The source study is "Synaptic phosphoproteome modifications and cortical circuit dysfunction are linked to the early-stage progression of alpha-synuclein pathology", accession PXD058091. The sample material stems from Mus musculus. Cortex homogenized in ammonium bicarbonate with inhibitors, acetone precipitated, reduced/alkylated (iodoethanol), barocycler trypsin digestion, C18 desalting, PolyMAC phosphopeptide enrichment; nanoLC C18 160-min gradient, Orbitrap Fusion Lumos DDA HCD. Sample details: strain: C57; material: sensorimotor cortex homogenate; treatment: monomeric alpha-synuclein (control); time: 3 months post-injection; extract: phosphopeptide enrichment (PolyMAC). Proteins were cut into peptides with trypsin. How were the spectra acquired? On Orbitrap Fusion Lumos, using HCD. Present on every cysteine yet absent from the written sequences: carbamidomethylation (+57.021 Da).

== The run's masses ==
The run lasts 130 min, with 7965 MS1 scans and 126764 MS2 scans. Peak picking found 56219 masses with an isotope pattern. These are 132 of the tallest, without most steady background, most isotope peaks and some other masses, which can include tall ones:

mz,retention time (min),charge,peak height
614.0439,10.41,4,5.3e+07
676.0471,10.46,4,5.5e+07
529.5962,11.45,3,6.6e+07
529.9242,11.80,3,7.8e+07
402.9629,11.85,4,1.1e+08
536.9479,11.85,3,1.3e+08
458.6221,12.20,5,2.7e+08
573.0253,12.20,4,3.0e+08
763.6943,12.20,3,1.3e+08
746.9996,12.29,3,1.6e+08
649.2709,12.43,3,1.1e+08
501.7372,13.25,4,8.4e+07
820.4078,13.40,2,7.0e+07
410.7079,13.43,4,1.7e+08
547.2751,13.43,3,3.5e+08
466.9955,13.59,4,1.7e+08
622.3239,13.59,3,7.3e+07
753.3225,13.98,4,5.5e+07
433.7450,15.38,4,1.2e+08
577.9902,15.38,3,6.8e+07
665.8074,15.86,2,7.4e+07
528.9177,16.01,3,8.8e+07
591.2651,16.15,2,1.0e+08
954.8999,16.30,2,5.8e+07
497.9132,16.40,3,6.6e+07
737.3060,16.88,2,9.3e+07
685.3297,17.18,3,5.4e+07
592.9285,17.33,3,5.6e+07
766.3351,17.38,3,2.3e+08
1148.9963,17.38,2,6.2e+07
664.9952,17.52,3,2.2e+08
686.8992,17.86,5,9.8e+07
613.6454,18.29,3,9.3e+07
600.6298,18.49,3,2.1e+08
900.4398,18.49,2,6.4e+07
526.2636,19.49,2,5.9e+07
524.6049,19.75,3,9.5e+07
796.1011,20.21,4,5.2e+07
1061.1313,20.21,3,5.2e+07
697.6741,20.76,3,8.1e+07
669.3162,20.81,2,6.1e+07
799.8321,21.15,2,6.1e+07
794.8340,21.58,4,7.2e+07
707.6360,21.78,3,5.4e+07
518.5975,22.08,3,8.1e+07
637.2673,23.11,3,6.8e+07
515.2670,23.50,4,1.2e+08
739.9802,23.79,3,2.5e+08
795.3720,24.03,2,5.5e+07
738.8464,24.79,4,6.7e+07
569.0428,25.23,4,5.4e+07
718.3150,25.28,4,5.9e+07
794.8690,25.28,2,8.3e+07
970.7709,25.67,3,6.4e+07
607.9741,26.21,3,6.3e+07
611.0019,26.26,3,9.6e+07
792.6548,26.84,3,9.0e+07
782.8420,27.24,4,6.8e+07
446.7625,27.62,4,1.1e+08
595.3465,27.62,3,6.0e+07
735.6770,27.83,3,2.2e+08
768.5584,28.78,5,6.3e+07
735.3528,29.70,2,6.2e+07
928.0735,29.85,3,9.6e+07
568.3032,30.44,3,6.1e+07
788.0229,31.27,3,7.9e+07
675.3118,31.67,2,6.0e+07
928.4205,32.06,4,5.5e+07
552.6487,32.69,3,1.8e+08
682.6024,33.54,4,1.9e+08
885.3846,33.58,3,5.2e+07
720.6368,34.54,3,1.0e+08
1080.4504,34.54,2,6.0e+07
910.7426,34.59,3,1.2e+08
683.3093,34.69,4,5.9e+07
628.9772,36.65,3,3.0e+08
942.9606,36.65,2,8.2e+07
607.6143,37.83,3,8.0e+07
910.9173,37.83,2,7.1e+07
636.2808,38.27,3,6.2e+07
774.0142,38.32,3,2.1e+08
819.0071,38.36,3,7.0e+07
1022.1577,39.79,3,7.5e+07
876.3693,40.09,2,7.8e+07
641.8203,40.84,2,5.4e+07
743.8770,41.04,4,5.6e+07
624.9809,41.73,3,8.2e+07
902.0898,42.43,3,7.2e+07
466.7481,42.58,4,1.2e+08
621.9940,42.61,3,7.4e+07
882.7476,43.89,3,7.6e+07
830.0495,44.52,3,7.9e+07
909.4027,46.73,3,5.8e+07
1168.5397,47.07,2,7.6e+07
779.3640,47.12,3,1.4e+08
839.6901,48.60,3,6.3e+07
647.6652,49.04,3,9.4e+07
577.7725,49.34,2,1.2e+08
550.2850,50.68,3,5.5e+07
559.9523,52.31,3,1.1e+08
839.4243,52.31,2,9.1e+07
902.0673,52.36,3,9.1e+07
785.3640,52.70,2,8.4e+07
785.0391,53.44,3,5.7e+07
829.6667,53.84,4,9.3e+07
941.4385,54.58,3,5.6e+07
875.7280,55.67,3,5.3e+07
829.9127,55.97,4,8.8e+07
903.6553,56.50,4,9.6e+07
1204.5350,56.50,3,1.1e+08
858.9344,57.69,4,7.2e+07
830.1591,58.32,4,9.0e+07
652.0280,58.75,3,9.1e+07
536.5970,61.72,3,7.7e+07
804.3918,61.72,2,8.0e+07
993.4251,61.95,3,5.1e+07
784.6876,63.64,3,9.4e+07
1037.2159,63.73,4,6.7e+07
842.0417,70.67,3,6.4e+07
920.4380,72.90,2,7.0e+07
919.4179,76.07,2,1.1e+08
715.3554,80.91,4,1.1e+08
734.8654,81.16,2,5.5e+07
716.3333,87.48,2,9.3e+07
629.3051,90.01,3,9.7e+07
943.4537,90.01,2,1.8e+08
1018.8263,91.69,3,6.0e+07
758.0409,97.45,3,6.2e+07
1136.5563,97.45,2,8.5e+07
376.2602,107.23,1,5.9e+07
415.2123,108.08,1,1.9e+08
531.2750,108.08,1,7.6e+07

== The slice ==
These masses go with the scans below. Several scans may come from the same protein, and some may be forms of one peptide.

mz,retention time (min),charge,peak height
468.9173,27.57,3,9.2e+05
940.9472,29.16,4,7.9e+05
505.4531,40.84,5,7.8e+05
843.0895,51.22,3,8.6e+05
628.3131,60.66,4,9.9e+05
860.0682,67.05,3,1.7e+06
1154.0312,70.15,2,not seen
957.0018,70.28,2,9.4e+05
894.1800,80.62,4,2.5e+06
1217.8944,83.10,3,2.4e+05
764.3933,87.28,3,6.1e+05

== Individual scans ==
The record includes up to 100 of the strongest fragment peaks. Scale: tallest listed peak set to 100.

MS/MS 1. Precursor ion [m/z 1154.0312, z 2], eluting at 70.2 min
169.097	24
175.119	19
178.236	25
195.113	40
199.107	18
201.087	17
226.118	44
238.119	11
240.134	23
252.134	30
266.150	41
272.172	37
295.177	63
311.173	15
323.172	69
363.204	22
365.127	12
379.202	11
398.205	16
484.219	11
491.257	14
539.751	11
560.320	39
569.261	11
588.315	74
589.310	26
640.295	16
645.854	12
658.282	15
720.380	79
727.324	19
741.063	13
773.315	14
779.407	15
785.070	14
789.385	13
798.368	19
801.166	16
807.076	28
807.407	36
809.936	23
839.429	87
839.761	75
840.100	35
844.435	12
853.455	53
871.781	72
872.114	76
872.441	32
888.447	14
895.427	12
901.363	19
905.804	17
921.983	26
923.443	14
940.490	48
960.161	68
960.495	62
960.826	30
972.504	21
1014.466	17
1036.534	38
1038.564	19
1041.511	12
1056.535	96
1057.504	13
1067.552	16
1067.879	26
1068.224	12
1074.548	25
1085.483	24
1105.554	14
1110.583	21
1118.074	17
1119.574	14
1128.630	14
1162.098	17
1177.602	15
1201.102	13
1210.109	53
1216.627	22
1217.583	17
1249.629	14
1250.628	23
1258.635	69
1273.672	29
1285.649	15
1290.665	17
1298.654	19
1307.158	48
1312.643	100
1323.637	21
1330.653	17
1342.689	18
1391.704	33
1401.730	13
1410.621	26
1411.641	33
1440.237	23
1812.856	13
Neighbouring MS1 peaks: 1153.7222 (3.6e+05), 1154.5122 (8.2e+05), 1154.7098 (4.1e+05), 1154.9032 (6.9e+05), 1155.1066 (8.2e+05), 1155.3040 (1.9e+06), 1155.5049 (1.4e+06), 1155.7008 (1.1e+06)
Likeliest peptide: ASPAAAEEAVPEWASCLKS(+79.97)PR, probability 0.85
Protein: Synaptopodin (Synpo, Q8CC35)
Labelled peaks: 175.119 = y1 +R, 272.172 = y2 +P, 1410.621 = y11, 398.205 = b5, 727.324 = b8 +AEE, 798.368 = b9 +A, 1312.643 = y11-H3PO4, 238.119 = b3-H2O

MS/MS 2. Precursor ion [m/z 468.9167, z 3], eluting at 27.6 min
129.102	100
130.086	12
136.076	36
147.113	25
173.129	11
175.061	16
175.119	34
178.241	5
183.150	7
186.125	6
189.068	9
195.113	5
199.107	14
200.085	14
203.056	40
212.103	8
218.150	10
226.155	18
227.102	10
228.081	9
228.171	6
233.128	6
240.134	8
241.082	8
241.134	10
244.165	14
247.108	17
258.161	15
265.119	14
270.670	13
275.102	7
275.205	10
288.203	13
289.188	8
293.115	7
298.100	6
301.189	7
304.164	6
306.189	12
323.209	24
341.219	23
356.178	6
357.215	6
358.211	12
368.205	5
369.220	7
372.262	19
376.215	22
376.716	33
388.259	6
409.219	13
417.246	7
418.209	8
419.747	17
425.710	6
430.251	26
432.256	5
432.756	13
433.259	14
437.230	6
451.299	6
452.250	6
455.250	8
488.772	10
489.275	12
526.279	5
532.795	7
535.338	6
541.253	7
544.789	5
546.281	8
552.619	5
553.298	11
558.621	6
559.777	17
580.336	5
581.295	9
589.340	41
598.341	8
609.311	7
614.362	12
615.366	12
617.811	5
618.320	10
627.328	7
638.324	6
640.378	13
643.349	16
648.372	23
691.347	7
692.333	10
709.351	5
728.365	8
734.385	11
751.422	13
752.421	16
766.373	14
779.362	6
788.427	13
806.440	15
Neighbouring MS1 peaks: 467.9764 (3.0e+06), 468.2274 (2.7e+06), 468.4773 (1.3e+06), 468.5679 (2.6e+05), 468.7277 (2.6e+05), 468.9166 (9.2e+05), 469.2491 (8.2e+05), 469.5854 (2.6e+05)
Likeliest peptide: unidentified

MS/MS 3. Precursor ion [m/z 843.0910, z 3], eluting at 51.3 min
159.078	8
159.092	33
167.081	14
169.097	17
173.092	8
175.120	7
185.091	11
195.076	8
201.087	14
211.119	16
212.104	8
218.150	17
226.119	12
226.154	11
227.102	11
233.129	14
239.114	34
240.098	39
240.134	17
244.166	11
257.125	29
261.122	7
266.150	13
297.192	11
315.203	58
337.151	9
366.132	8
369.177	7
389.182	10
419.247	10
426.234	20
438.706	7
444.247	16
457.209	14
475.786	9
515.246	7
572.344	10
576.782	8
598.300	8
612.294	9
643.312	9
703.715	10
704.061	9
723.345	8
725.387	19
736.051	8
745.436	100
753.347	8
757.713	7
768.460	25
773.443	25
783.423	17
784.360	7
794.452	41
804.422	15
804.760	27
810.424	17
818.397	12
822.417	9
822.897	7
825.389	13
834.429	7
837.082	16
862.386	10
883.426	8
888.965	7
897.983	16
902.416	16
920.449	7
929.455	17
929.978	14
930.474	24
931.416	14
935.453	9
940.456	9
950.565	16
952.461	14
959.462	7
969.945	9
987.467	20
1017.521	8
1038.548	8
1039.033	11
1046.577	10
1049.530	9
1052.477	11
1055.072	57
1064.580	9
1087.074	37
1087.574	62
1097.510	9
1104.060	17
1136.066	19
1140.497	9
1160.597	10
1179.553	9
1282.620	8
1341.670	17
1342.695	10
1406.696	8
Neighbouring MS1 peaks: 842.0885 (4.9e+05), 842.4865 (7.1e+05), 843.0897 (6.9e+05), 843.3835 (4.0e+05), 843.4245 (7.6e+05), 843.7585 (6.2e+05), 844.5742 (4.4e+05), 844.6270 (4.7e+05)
Likeliest peptide: QQPYQM(+15.99)RPSLYALS(+79.97)PVKEPAK, probability 0.99
Protein: Synaptopodin (Synpo, Q8CC35)
Labelled peaks: 218.150 = y2 +AK, 315.203 = y3 +P, 444.247 = y4 +E, 572.344 = y5 +K, 768.460 = y7 +PV, 935.453 = y8 +S(+79.97), 1136.066 = y19++, 757.713 = y19+++, 257.125 = b2 +QQ, 297.192 = y3-H2O, 426.234 = y4-H2O, 419.247 = y8-H3PO4++, 950.565 = y9-H3PO4, 475.786 = y9-H3PO4++, 1038.548 = y18-H3PO4++, 1087.074 = y19-H3PO4++, 1104.060 = y19-CH4SO++, 239.114 = b2-H2O, 240.098 = b2-NH3, 337.151 = b3-NH3, 931.416 = b7-NH3, 969.945 = b16-NH3++, 810.424 = parent-H3PO4+++, 837.082 = parent-H2O+++, 389.182 = int. QPY, 1087.574 = y19-H3PO4++ M+1

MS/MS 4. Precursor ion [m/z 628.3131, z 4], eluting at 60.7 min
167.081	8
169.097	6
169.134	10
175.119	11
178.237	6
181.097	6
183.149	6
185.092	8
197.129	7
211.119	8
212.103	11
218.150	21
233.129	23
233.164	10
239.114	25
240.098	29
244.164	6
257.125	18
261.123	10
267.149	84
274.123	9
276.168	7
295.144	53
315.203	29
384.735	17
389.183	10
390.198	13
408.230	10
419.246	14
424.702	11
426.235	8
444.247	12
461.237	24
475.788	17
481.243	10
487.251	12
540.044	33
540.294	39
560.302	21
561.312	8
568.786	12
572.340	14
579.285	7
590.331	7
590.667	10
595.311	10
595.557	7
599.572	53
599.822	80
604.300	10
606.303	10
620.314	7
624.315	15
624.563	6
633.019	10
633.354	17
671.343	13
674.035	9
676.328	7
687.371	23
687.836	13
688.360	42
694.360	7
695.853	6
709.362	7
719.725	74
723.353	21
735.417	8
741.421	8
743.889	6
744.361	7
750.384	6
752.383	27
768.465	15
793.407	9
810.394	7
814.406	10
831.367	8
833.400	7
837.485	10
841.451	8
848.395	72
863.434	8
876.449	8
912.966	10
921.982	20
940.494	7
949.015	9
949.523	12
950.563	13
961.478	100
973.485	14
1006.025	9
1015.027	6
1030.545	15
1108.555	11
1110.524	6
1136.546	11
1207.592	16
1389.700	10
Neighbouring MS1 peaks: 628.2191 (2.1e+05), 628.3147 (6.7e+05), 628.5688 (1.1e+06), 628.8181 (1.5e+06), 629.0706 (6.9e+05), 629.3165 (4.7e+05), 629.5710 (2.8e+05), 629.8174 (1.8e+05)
Compared with scan 3, the neutral mass is about 17.03 Da lighter. Shared peaks include scan 3's y2, y3, y4, y5 and y7. Moved by the same mass: that scan's b2 to 240.098.
Likeliest peptide: (-17.03)-QQPYQM(+15.99)RPSLYALS(+79.97)PVKEPAK, probability 0.99
Protein: Synaptopodin (Synpo, Q8CC35)
Labelled peaks: 218.150 = y2 +AK, 315.203 = y3 +P, 444.247 = y4 +E, 572.340 = y5 +K, 768.465 = y7 +PV, 384.735 = y7++, 240.098 = b2 +(-17.03)-QQ, 426.235 = y4-H2O, 837.485 = y8-H3PO4, 419.246 = y8-H3PO4++, 950.563 = y9-H3PO4, 1030.545 = y9-H2O, 475.788 = y9-H3PO4++, 741.421 = y14-H3PO4++, 212.103 = a2

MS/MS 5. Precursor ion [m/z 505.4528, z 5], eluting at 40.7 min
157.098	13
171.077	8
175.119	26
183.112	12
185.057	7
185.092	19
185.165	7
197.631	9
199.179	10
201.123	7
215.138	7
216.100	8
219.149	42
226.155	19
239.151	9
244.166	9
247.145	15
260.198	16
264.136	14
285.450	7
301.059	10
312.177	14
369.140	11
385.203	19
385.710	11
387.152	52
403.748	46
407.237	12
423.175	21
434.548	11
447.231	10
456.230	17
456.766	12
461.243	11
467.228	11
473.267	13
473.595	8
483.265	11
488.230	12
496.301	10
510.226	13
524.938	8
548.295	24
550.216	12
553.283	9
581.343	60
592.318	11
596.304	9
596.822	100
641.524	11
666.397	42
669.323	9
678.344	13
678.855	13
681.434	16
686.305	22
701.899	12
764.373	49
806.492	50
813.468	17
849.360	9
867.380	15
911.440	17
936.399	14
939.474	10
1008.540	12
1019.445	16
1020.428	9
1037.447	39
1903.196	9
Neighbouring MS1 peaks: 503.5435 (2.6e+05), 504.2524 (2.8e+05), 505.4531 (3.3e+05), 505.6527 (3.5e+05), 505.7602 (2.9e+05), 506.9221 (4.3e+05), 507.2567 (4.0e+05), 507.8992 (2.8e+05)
Likeliest peptide: VRS(+79.97)PPSYSTLYPSSDPKPSHLK, probability 0.90
Protein: Synaptopodin (Synpo, Q8CC35)
Labelled peaks: 260.198 = y2 +LK, 581.343 = y5 +PSH, 806.492 = y7 +PK, 403.748 = y7++, 548.295 = y10++ +SSD, 596.822 = y11++ +P, 423.175 = b3 +VRS(+79.97), 867.380 = b7, 239.151 = b2-NH3, 686.305 = b6-H2O, 385.203 = b7-H3PO4++, 936.399 = b8-H2O, 1037.447 = b9-H2O, 387.152 = int. PSSD, 461.243 = int. LYPS

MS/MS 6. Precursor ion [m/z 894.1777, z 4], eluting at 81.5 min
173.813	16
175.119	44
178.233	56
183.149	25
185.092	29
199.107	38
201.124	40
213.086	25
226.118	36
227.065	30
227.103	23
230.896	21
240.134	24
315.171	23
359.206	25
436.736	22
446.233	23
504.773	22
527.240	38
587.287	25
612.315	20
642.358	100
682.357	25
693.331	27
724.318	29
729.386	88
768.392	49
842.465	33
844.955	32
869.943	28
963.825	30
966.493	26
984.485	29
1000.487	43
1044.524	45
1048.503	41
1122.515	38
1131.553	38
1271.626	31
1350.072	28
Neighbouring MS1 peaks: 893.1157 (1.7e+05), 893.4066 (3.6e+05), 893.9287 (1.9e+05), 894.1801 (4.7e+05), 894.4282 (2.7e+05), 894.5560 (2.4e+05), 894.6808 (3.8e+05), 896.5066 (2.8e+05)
Likeliest peptide: SS(+79.97)PGLYTAPVQDSLQPTAVSPTYSSDISPVSPSR via the M+2 peak, probability 0.50; alternatively S(+79.97)SPGLYTAPVQDSLQPTAVSPTYSSDISPVSPSR via the M+2 peak, probability 0.15; alternatively SSPGLY(+79.97)TAPVQDSLQPTAVSPTYSSDISPVSPSR via the M+2 peak, probability 0.05; alternatively SSPGLYT(+79.97)APVQDSLQPTAVSPTYSSDISPVSPSR via the M+2 peak, probability 0.05
Too few site-determining ions to place the modification firmly.
Protein: Synaptopodin (Synpo, Q8CC35), if the peptide is right
Labelled peaks under the best match: 175.119 = y1 +R, 359.206 = y3 +PS, 446.233 = y4 +S, 642.358 = y6 +PV, 729.386 = y7 +S, 842.465 = y8 +I, 1044.524 = y10 +SD, 1131.553 = y11 +S, 587.287 = b6-H3PO4, 527.240 = int. PVQDS

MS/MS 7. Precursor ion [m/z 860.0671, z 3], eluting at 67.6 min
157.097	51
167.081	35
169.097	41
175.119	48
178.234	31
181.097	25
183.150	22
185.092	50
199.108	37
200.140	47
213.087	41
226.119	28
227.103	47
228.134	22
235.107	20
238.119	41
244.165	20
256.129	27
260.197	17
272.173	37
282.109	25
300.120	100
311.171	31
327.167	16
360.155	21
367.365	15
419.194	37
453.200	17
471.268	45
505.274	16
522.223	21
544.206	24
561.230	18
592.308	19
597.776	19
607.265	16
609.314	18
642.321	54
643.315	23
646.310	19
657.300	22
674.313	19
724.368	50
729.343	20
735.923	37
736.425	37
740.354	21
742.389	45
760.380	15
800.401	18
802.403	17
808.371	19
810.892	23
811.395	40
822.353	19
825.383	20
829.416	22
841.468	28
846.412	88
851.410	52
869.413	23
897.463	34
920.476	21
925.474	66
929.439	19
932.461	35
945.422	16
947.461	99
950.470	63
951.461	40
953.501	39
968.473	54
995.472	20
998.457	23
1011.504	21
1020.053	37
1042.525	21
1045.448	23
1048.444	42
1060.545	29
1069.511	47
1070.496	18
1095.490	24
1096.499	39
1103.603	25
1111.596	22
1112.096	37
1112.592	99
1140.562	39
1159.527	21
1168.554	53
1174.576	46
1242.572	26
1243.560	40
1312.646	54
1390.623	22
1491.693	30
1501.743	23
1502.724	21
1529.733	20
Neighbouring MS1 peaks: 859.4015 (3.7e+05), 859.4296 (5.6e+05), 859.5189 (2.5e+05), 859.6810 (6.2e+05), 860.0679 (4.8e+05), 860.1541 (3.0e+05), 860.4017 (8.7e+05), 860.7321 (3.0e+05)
Against scan 1, the neutral mass is about 271.13 Da heavier. The peaks in common include that scan's y1 and y2. Moved by the same mass: that scan's b8 to 998.457 (b10 here), b9 to 1069.511 (b11 here).
Likeliest peptide: DRASPAAAEEAVPEWASCLKS(+79.97)PR, probability 0.80; alternatively DRASPAAAEEAVPEWAS(+79.97)CLKSPR, probability 0.10
Too few site-determining ions to place the modification firmly.
Protein: Synaptopodin (Synpo, Q8CC35)
Labelled peaks under the best match: 175.119 = y1 +R, 272.173 = y2 +P, 657.300 = y10++, 740.354 = b8, 869.413 = b9 +E, 998.457 = b10 +E, 1069.511 = b11 +A, 1168.554 = b12 +V, 1070.496 = b20++, 742.389 = y6-H3PO4, 822.353 = y6-H2O, 1312.646 = y11-H3PO4, 1491.693 = y12-H2O, 851.410 = b9-H2O, 1140.562 = a12

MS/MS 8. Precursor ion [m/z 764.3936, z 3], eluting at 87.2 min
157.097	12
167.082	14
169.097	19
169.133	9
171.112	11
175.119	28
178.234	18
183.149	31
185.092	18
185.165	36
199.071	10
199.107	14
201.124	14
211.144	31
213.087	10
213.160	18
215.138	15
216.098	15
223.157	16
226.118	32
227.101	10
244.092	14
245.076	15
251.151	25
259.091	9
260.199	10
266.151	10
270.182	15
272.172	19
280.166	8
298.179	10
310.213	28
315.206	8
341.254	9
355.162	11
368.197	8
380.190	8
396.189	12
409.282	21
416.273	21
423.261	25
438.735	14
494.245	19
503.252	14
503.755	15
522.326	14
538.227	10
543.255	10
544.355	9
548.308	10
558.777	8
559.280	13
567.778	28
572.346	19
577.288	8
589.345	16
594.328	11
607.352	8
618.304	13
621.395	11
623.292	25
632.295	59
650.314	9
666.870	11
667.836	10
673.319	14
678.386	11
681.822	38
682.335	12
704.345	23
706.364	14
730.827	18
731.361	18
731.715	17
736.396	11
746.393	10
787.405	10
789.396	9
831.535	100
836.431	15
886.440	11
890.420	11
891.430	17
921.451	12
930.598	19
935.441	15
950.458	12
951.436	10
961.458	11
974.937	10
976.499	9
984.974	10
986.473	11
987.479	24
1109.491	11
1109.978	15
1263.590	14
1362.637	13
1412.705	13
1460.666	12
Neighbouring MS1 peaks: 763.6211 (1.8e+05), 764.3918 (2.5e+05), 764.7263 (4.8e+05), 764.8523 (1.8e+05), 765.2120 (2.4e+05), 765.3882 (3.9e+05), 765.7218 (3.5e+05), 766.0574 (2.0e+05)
Likeliest peptide: HLEKVAS(+79.97)EEEEVPLVVYLK, probability 0.99
Protein: Synaptopodin (Synpo, Q8CC35)
Labelled peaks: 260.199 = y2 +LK, 423.261 = y3 +Y, 522.326 = y4 +V, 621.395 = y5 +V, 831.535 = y7 +PL, 416.273 = y7++, 930.598 = y8 +V, 251.151 = b2 +HL, 380.190 = b3 +E, 607.352 = b5 +KV, 678.386 = b6 +A, 730.827 = b12++, 589.345 = b5-H2O, 438.735 = b8-H3PO4++, 503.252 = b9-H3PO4++, 567.778 = b10-H3PO4++, 1263.590 = b11-H3PO4, 632.295 = b11-H3PO4++, 1362.637 = b12-H3PO4, 681.822 = b12-H3PO4++, 836.431 = b15-H3PO4++, 223.157 = a2, 310.213 = int. VPL, 409.282 = int. VPLV, 572.346 = int. PLVVY, 503.755 = b9-H3PO4++ M+1

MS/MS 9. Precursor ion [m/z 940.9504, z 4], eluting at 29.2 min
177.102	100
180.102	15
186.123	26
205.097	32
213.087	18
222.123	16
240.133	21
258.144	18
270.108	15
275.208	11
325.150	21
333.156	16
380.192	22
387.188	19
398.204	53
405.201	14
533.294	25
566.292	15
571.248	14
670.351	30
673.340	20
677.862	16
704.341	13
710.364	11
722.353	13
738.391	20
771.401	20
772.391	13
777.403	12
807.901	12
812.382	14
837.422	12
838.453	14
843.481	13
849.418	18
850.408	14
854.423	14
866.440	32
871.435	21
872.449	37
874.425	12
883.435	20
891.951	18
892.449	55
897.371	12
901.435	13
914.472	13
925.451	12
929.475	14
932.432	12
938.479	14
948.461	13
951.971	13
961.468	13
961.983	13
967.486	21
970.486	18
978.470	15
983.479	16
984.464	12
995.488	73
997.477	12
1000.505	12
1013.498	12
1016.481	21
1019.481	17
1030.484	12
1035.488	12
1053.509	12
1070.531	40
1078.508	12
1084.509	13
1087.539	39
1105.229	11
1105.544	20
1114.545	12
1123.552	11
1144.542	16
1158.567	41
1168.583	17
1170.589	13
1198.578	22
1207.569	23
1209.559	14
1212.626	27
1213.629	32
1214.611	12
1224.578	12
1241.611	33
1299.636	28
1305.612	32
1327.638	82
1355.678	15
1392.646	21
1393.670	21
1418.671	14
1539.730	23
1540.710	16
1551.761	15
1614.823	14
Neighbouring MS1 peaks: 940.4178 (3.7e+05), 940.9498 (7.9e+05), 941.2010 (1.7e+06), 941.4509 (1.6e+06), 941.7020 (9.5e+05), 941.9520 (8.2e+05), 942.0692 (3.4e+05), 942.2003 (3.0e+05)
Likeliest peptide: GFQPSRPTAQQEPDGKPASS(+79.97)PVIM(+15.99)ASQTTHKEEK, probability 0.80; alternatively GFQPSRPTAQQEPDGKPAS(+79.97)SPVIM(+15.99)ASQTTHKEEK, probability 0.15
Too few site-determining ions to place the modification firmly.
Protein: Coatomer subunit beta' (Copb2, O55029)
Labelled peaks under the best match: 405.201 = y3 +EEK, 533.294 = y4 +K, 670.351 = y5 +H, 771.401 = y6 +T, 872.449 = y7 +T, 1000.505 = y8 +Q, 1087.539 = y9 +S, 1158.567 = y10 +A, 1305.612 = y11 +M(+15.99), 1418.671 = y12 +I, 1614.823 = y14 +PV, 807.901 = y14++, 722.353 = y19+++, 205.097 = b2 +GF, 333.156 = b3 +Q, 673.340 = b6 +PSR, 871.435 = b8 +PT, 1070.531 = b10 +AQ, 1198.578 = b11 +Q, 1327.638 = b12 +E, 1539.730 = b14 +PD, 997.477 = b28+++, 258.144 = y2-H2O, 387.188 = y3-H2O, 983.479 = y8-NH3, 1241.611 = y11-CH4SO, 1168.583 = y22-H3PO4++, 854.423 = b8-NH3, 925.451 = b9-NH3, 1053.509 = b10-NH3, 704.341 = b13-NH3++, 177.102 = a2, 1299.636 = a12, 270.108 = int. PDG, 398.204 = int. PTAQ, 566.292 = int. PDGKPA

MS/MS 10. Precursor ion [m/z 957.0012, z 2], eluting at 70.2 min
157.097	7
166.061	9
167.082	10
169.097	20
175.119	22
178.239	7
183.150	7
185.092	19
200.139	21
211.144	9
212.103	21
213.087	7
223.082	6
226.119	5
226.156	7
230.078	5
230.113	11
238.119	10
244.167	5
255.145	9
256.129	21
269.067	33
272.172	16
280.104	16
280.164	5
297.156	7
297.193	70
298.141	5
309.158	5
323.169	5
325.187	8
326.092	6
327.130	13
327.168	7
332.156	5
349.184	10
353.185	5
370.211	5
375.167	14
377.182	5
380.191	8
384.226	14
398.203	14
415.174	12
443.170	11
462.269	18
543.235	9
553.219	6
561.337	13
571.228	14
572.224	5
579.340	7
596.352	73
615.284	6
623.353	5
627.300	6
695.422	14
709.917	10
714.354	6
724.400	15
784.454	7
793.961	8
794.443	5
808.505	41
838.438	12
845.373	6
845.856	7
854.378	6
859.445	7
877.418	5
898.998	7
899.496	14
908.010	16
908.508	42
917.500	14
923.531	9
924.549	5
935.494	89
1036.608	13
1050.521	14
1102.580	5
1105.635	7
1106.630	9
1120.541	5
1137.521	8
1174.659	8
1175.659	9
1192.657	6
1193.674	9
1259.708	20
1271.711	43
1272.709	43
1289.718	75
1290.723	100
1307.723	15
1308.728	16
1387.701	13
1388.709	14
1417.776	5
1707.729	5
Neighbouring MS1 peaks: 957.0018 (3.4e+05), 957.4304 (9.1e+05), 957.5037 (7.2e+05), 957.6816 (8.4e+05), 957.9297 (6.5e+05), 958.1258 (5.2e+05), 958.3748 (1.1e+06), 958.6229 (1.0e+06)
Likeliest peptide: AASPAKPSS(+79.97)LDLVPNLPR, probability 0.80; alternatively AASPAKPS(+79.97)SLDLVPNLPR, probability 0.15
Too few site-determining ions to place the modification firmly.
Protein: Synaptopodin (Synpo, Q8CC35)
Labelled peaks under the best match: 175.119 = y1 +R, 272.172 = y2 +P, 596.352 = y5 +PNL, 695.422 = y6 +V, 808.505 = y7 +L, 923.531 = y8 +D, 1036.608 = y9 +L, 1387.701 = y12 +PSS(+79.97), 230.113 = b3 +AAS, 327.168 = b4 +P, 398.203 = b5 +A, 623.353 = b7 +KP, 255.145 = y2-NH3, 1105.635 = y10-H3PO4, 1192.657 = y11-H3PO4, 1289.718 = y12-H3PO4, 212.103 = b3-H2O, 309.158 = b4-H2O, 380.191 = b5-H2O, 370.211 = a5, 908.010 = parent-H3PO4++, 238.119 = int. ASP-H2O, 256.129 = int. ASP, 297.193 = int. PAK, 325.187 = int. PNL, 384.226 = int. SPAK, 1106.630 = y10-H3PO4 M+1, 1290.723 = y12-H3PO4 M+1, 1388.709 = y12 M+1

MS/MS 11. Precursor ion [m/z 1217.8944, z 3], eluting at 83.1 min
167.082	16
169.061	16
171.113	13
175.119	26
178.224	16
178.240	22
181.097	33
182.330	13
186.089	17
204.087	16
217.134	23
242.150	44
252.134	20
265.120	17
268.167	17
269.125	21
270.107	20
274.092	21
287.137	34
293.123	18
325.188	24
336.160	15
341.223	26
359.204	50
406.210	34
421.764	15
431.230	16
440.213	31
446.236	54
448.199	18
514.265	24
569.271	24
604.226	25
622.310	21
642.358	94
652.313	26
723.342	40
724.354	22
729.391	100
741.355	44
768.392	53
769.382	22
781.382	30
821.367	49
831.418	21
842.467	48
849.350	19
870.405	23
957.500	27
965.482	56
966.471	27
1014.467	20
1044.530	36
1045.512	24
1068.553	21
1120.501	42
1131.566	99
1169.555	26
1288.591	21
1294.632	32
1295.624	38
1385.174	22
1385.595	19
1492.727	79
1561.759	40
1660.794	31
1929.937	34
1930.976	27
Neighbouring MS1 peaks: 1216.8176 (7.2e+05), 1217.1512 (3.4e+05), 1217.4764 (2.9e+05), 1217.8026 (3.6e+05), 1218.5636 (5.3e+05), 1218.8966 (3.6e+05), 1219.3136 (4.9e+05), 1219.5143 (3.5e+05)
Likeliest peptide: SS(+79.97)PGLYTAPVQDSLQPTAVS(+79.97)PTYSSDISPVSPSR, probability 0.40; alternatively SSPGLYT(+79.97)APVQDSLQPTAVS(+79.97)PTYSSDISPVSPSR, probability 0.35; alternatively S(+79.97)SPGLYTAPVQDSLQPTAVS(+79.97)PTYSSDISPVSPSR, probability 0.05; alternatively SSPGLYTAPVQDS(+79.97)LQPTAVS(+79.97)PTYSSDISPVSPSR, probability 0.05
Too few site-determining ions to place the modification firmly.
Protein: Synaptopodin (Synpo, Q8CC35)
Labelled peaks under the best match: 175.119 = y1 +R, 359.204 = y3 +PS, 446.236 = y4 +S, 642.358 = y6 +PV, 729.391 = y7 +S, 842.467 = y8 +I, 957.500 = y9 +D, 1044.530 = y10 +S, 1131.566 = y11 +S, 1294.632 = y12 +Y, 1492.727 = y14 +PT, 1014.467 = y19++, 1561.759 = y15-H3PO4, 781.382 = y15-H3PO4++, 821.367 = y15-H2O++, 965.482 = y19-H3PO4++, 1169.555 = y22-H2O++, 171.113 = int. GL, 242.150 = int. LQ, 265.120 = int. YT, 268.167 = int. PGL, 325.188 = int. PVQ, 431.230 = int. PGLY, 440.213 = int. PVQD

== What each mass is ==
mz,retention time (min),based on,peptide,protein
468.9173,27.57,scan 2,unknown,-
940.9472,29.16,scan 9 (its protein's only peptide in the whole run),GFQPSRPTAQQEPDGKPASS(+79.97)PVIM(+15.99)ASQTTHKEEK (site uncertain),Copb2 (rests on one peptide)
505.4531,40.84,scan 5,VRS(+79.97)PPSYSTLYPSSDPKPSHLK,Synpo
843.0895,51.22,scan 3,QQPYQM(+15.99)RPSLYALS(+79.97)PVKEPAK,Synpo
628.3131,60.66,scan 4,(-17.03)-QQPYQM(+15.99)RPSLYALS(+79.97)PVKEPAK,Synpo
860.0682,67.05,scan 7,DRASPAAAEEAVPEWASCLKS(+79.97)PR (site uncertain),Synpo
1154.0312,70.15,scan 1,ASPAAAEEAVPEWASCLKS(+79.97)PR,Synpo
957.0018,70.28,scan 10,AASPAKPSS(+79.97)LDLVPNLPR (site uncertain),Synpo
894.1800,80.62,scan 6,SS(+79.97)PGLYTAPVQDSLQPTAVSPTYSSDISPVSPSR via the M+2 peak (uncertain),"Synpo, if the peptide is right"
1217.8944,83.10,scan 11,SS(+79.97)PGLYTAPVQDSLQPTAVS(+79.97)PTYSSDISPVSPSR (site uncertain),Synpo
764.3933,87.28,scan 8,HLEKVAS(+79.97)EEEEVPLVVYLK,Synpo

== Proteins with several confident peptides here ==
- Scans 1, 3, 4, 5, 7, 8, 10 and 11: 7 peptides of Synaptopodin (Synpo, Q8CC35). These scans cover residues 252-270, 565-586, 669-691, 792-812, 831-848 and 863-896 of its 929 residues. Scan 6 may belong here too.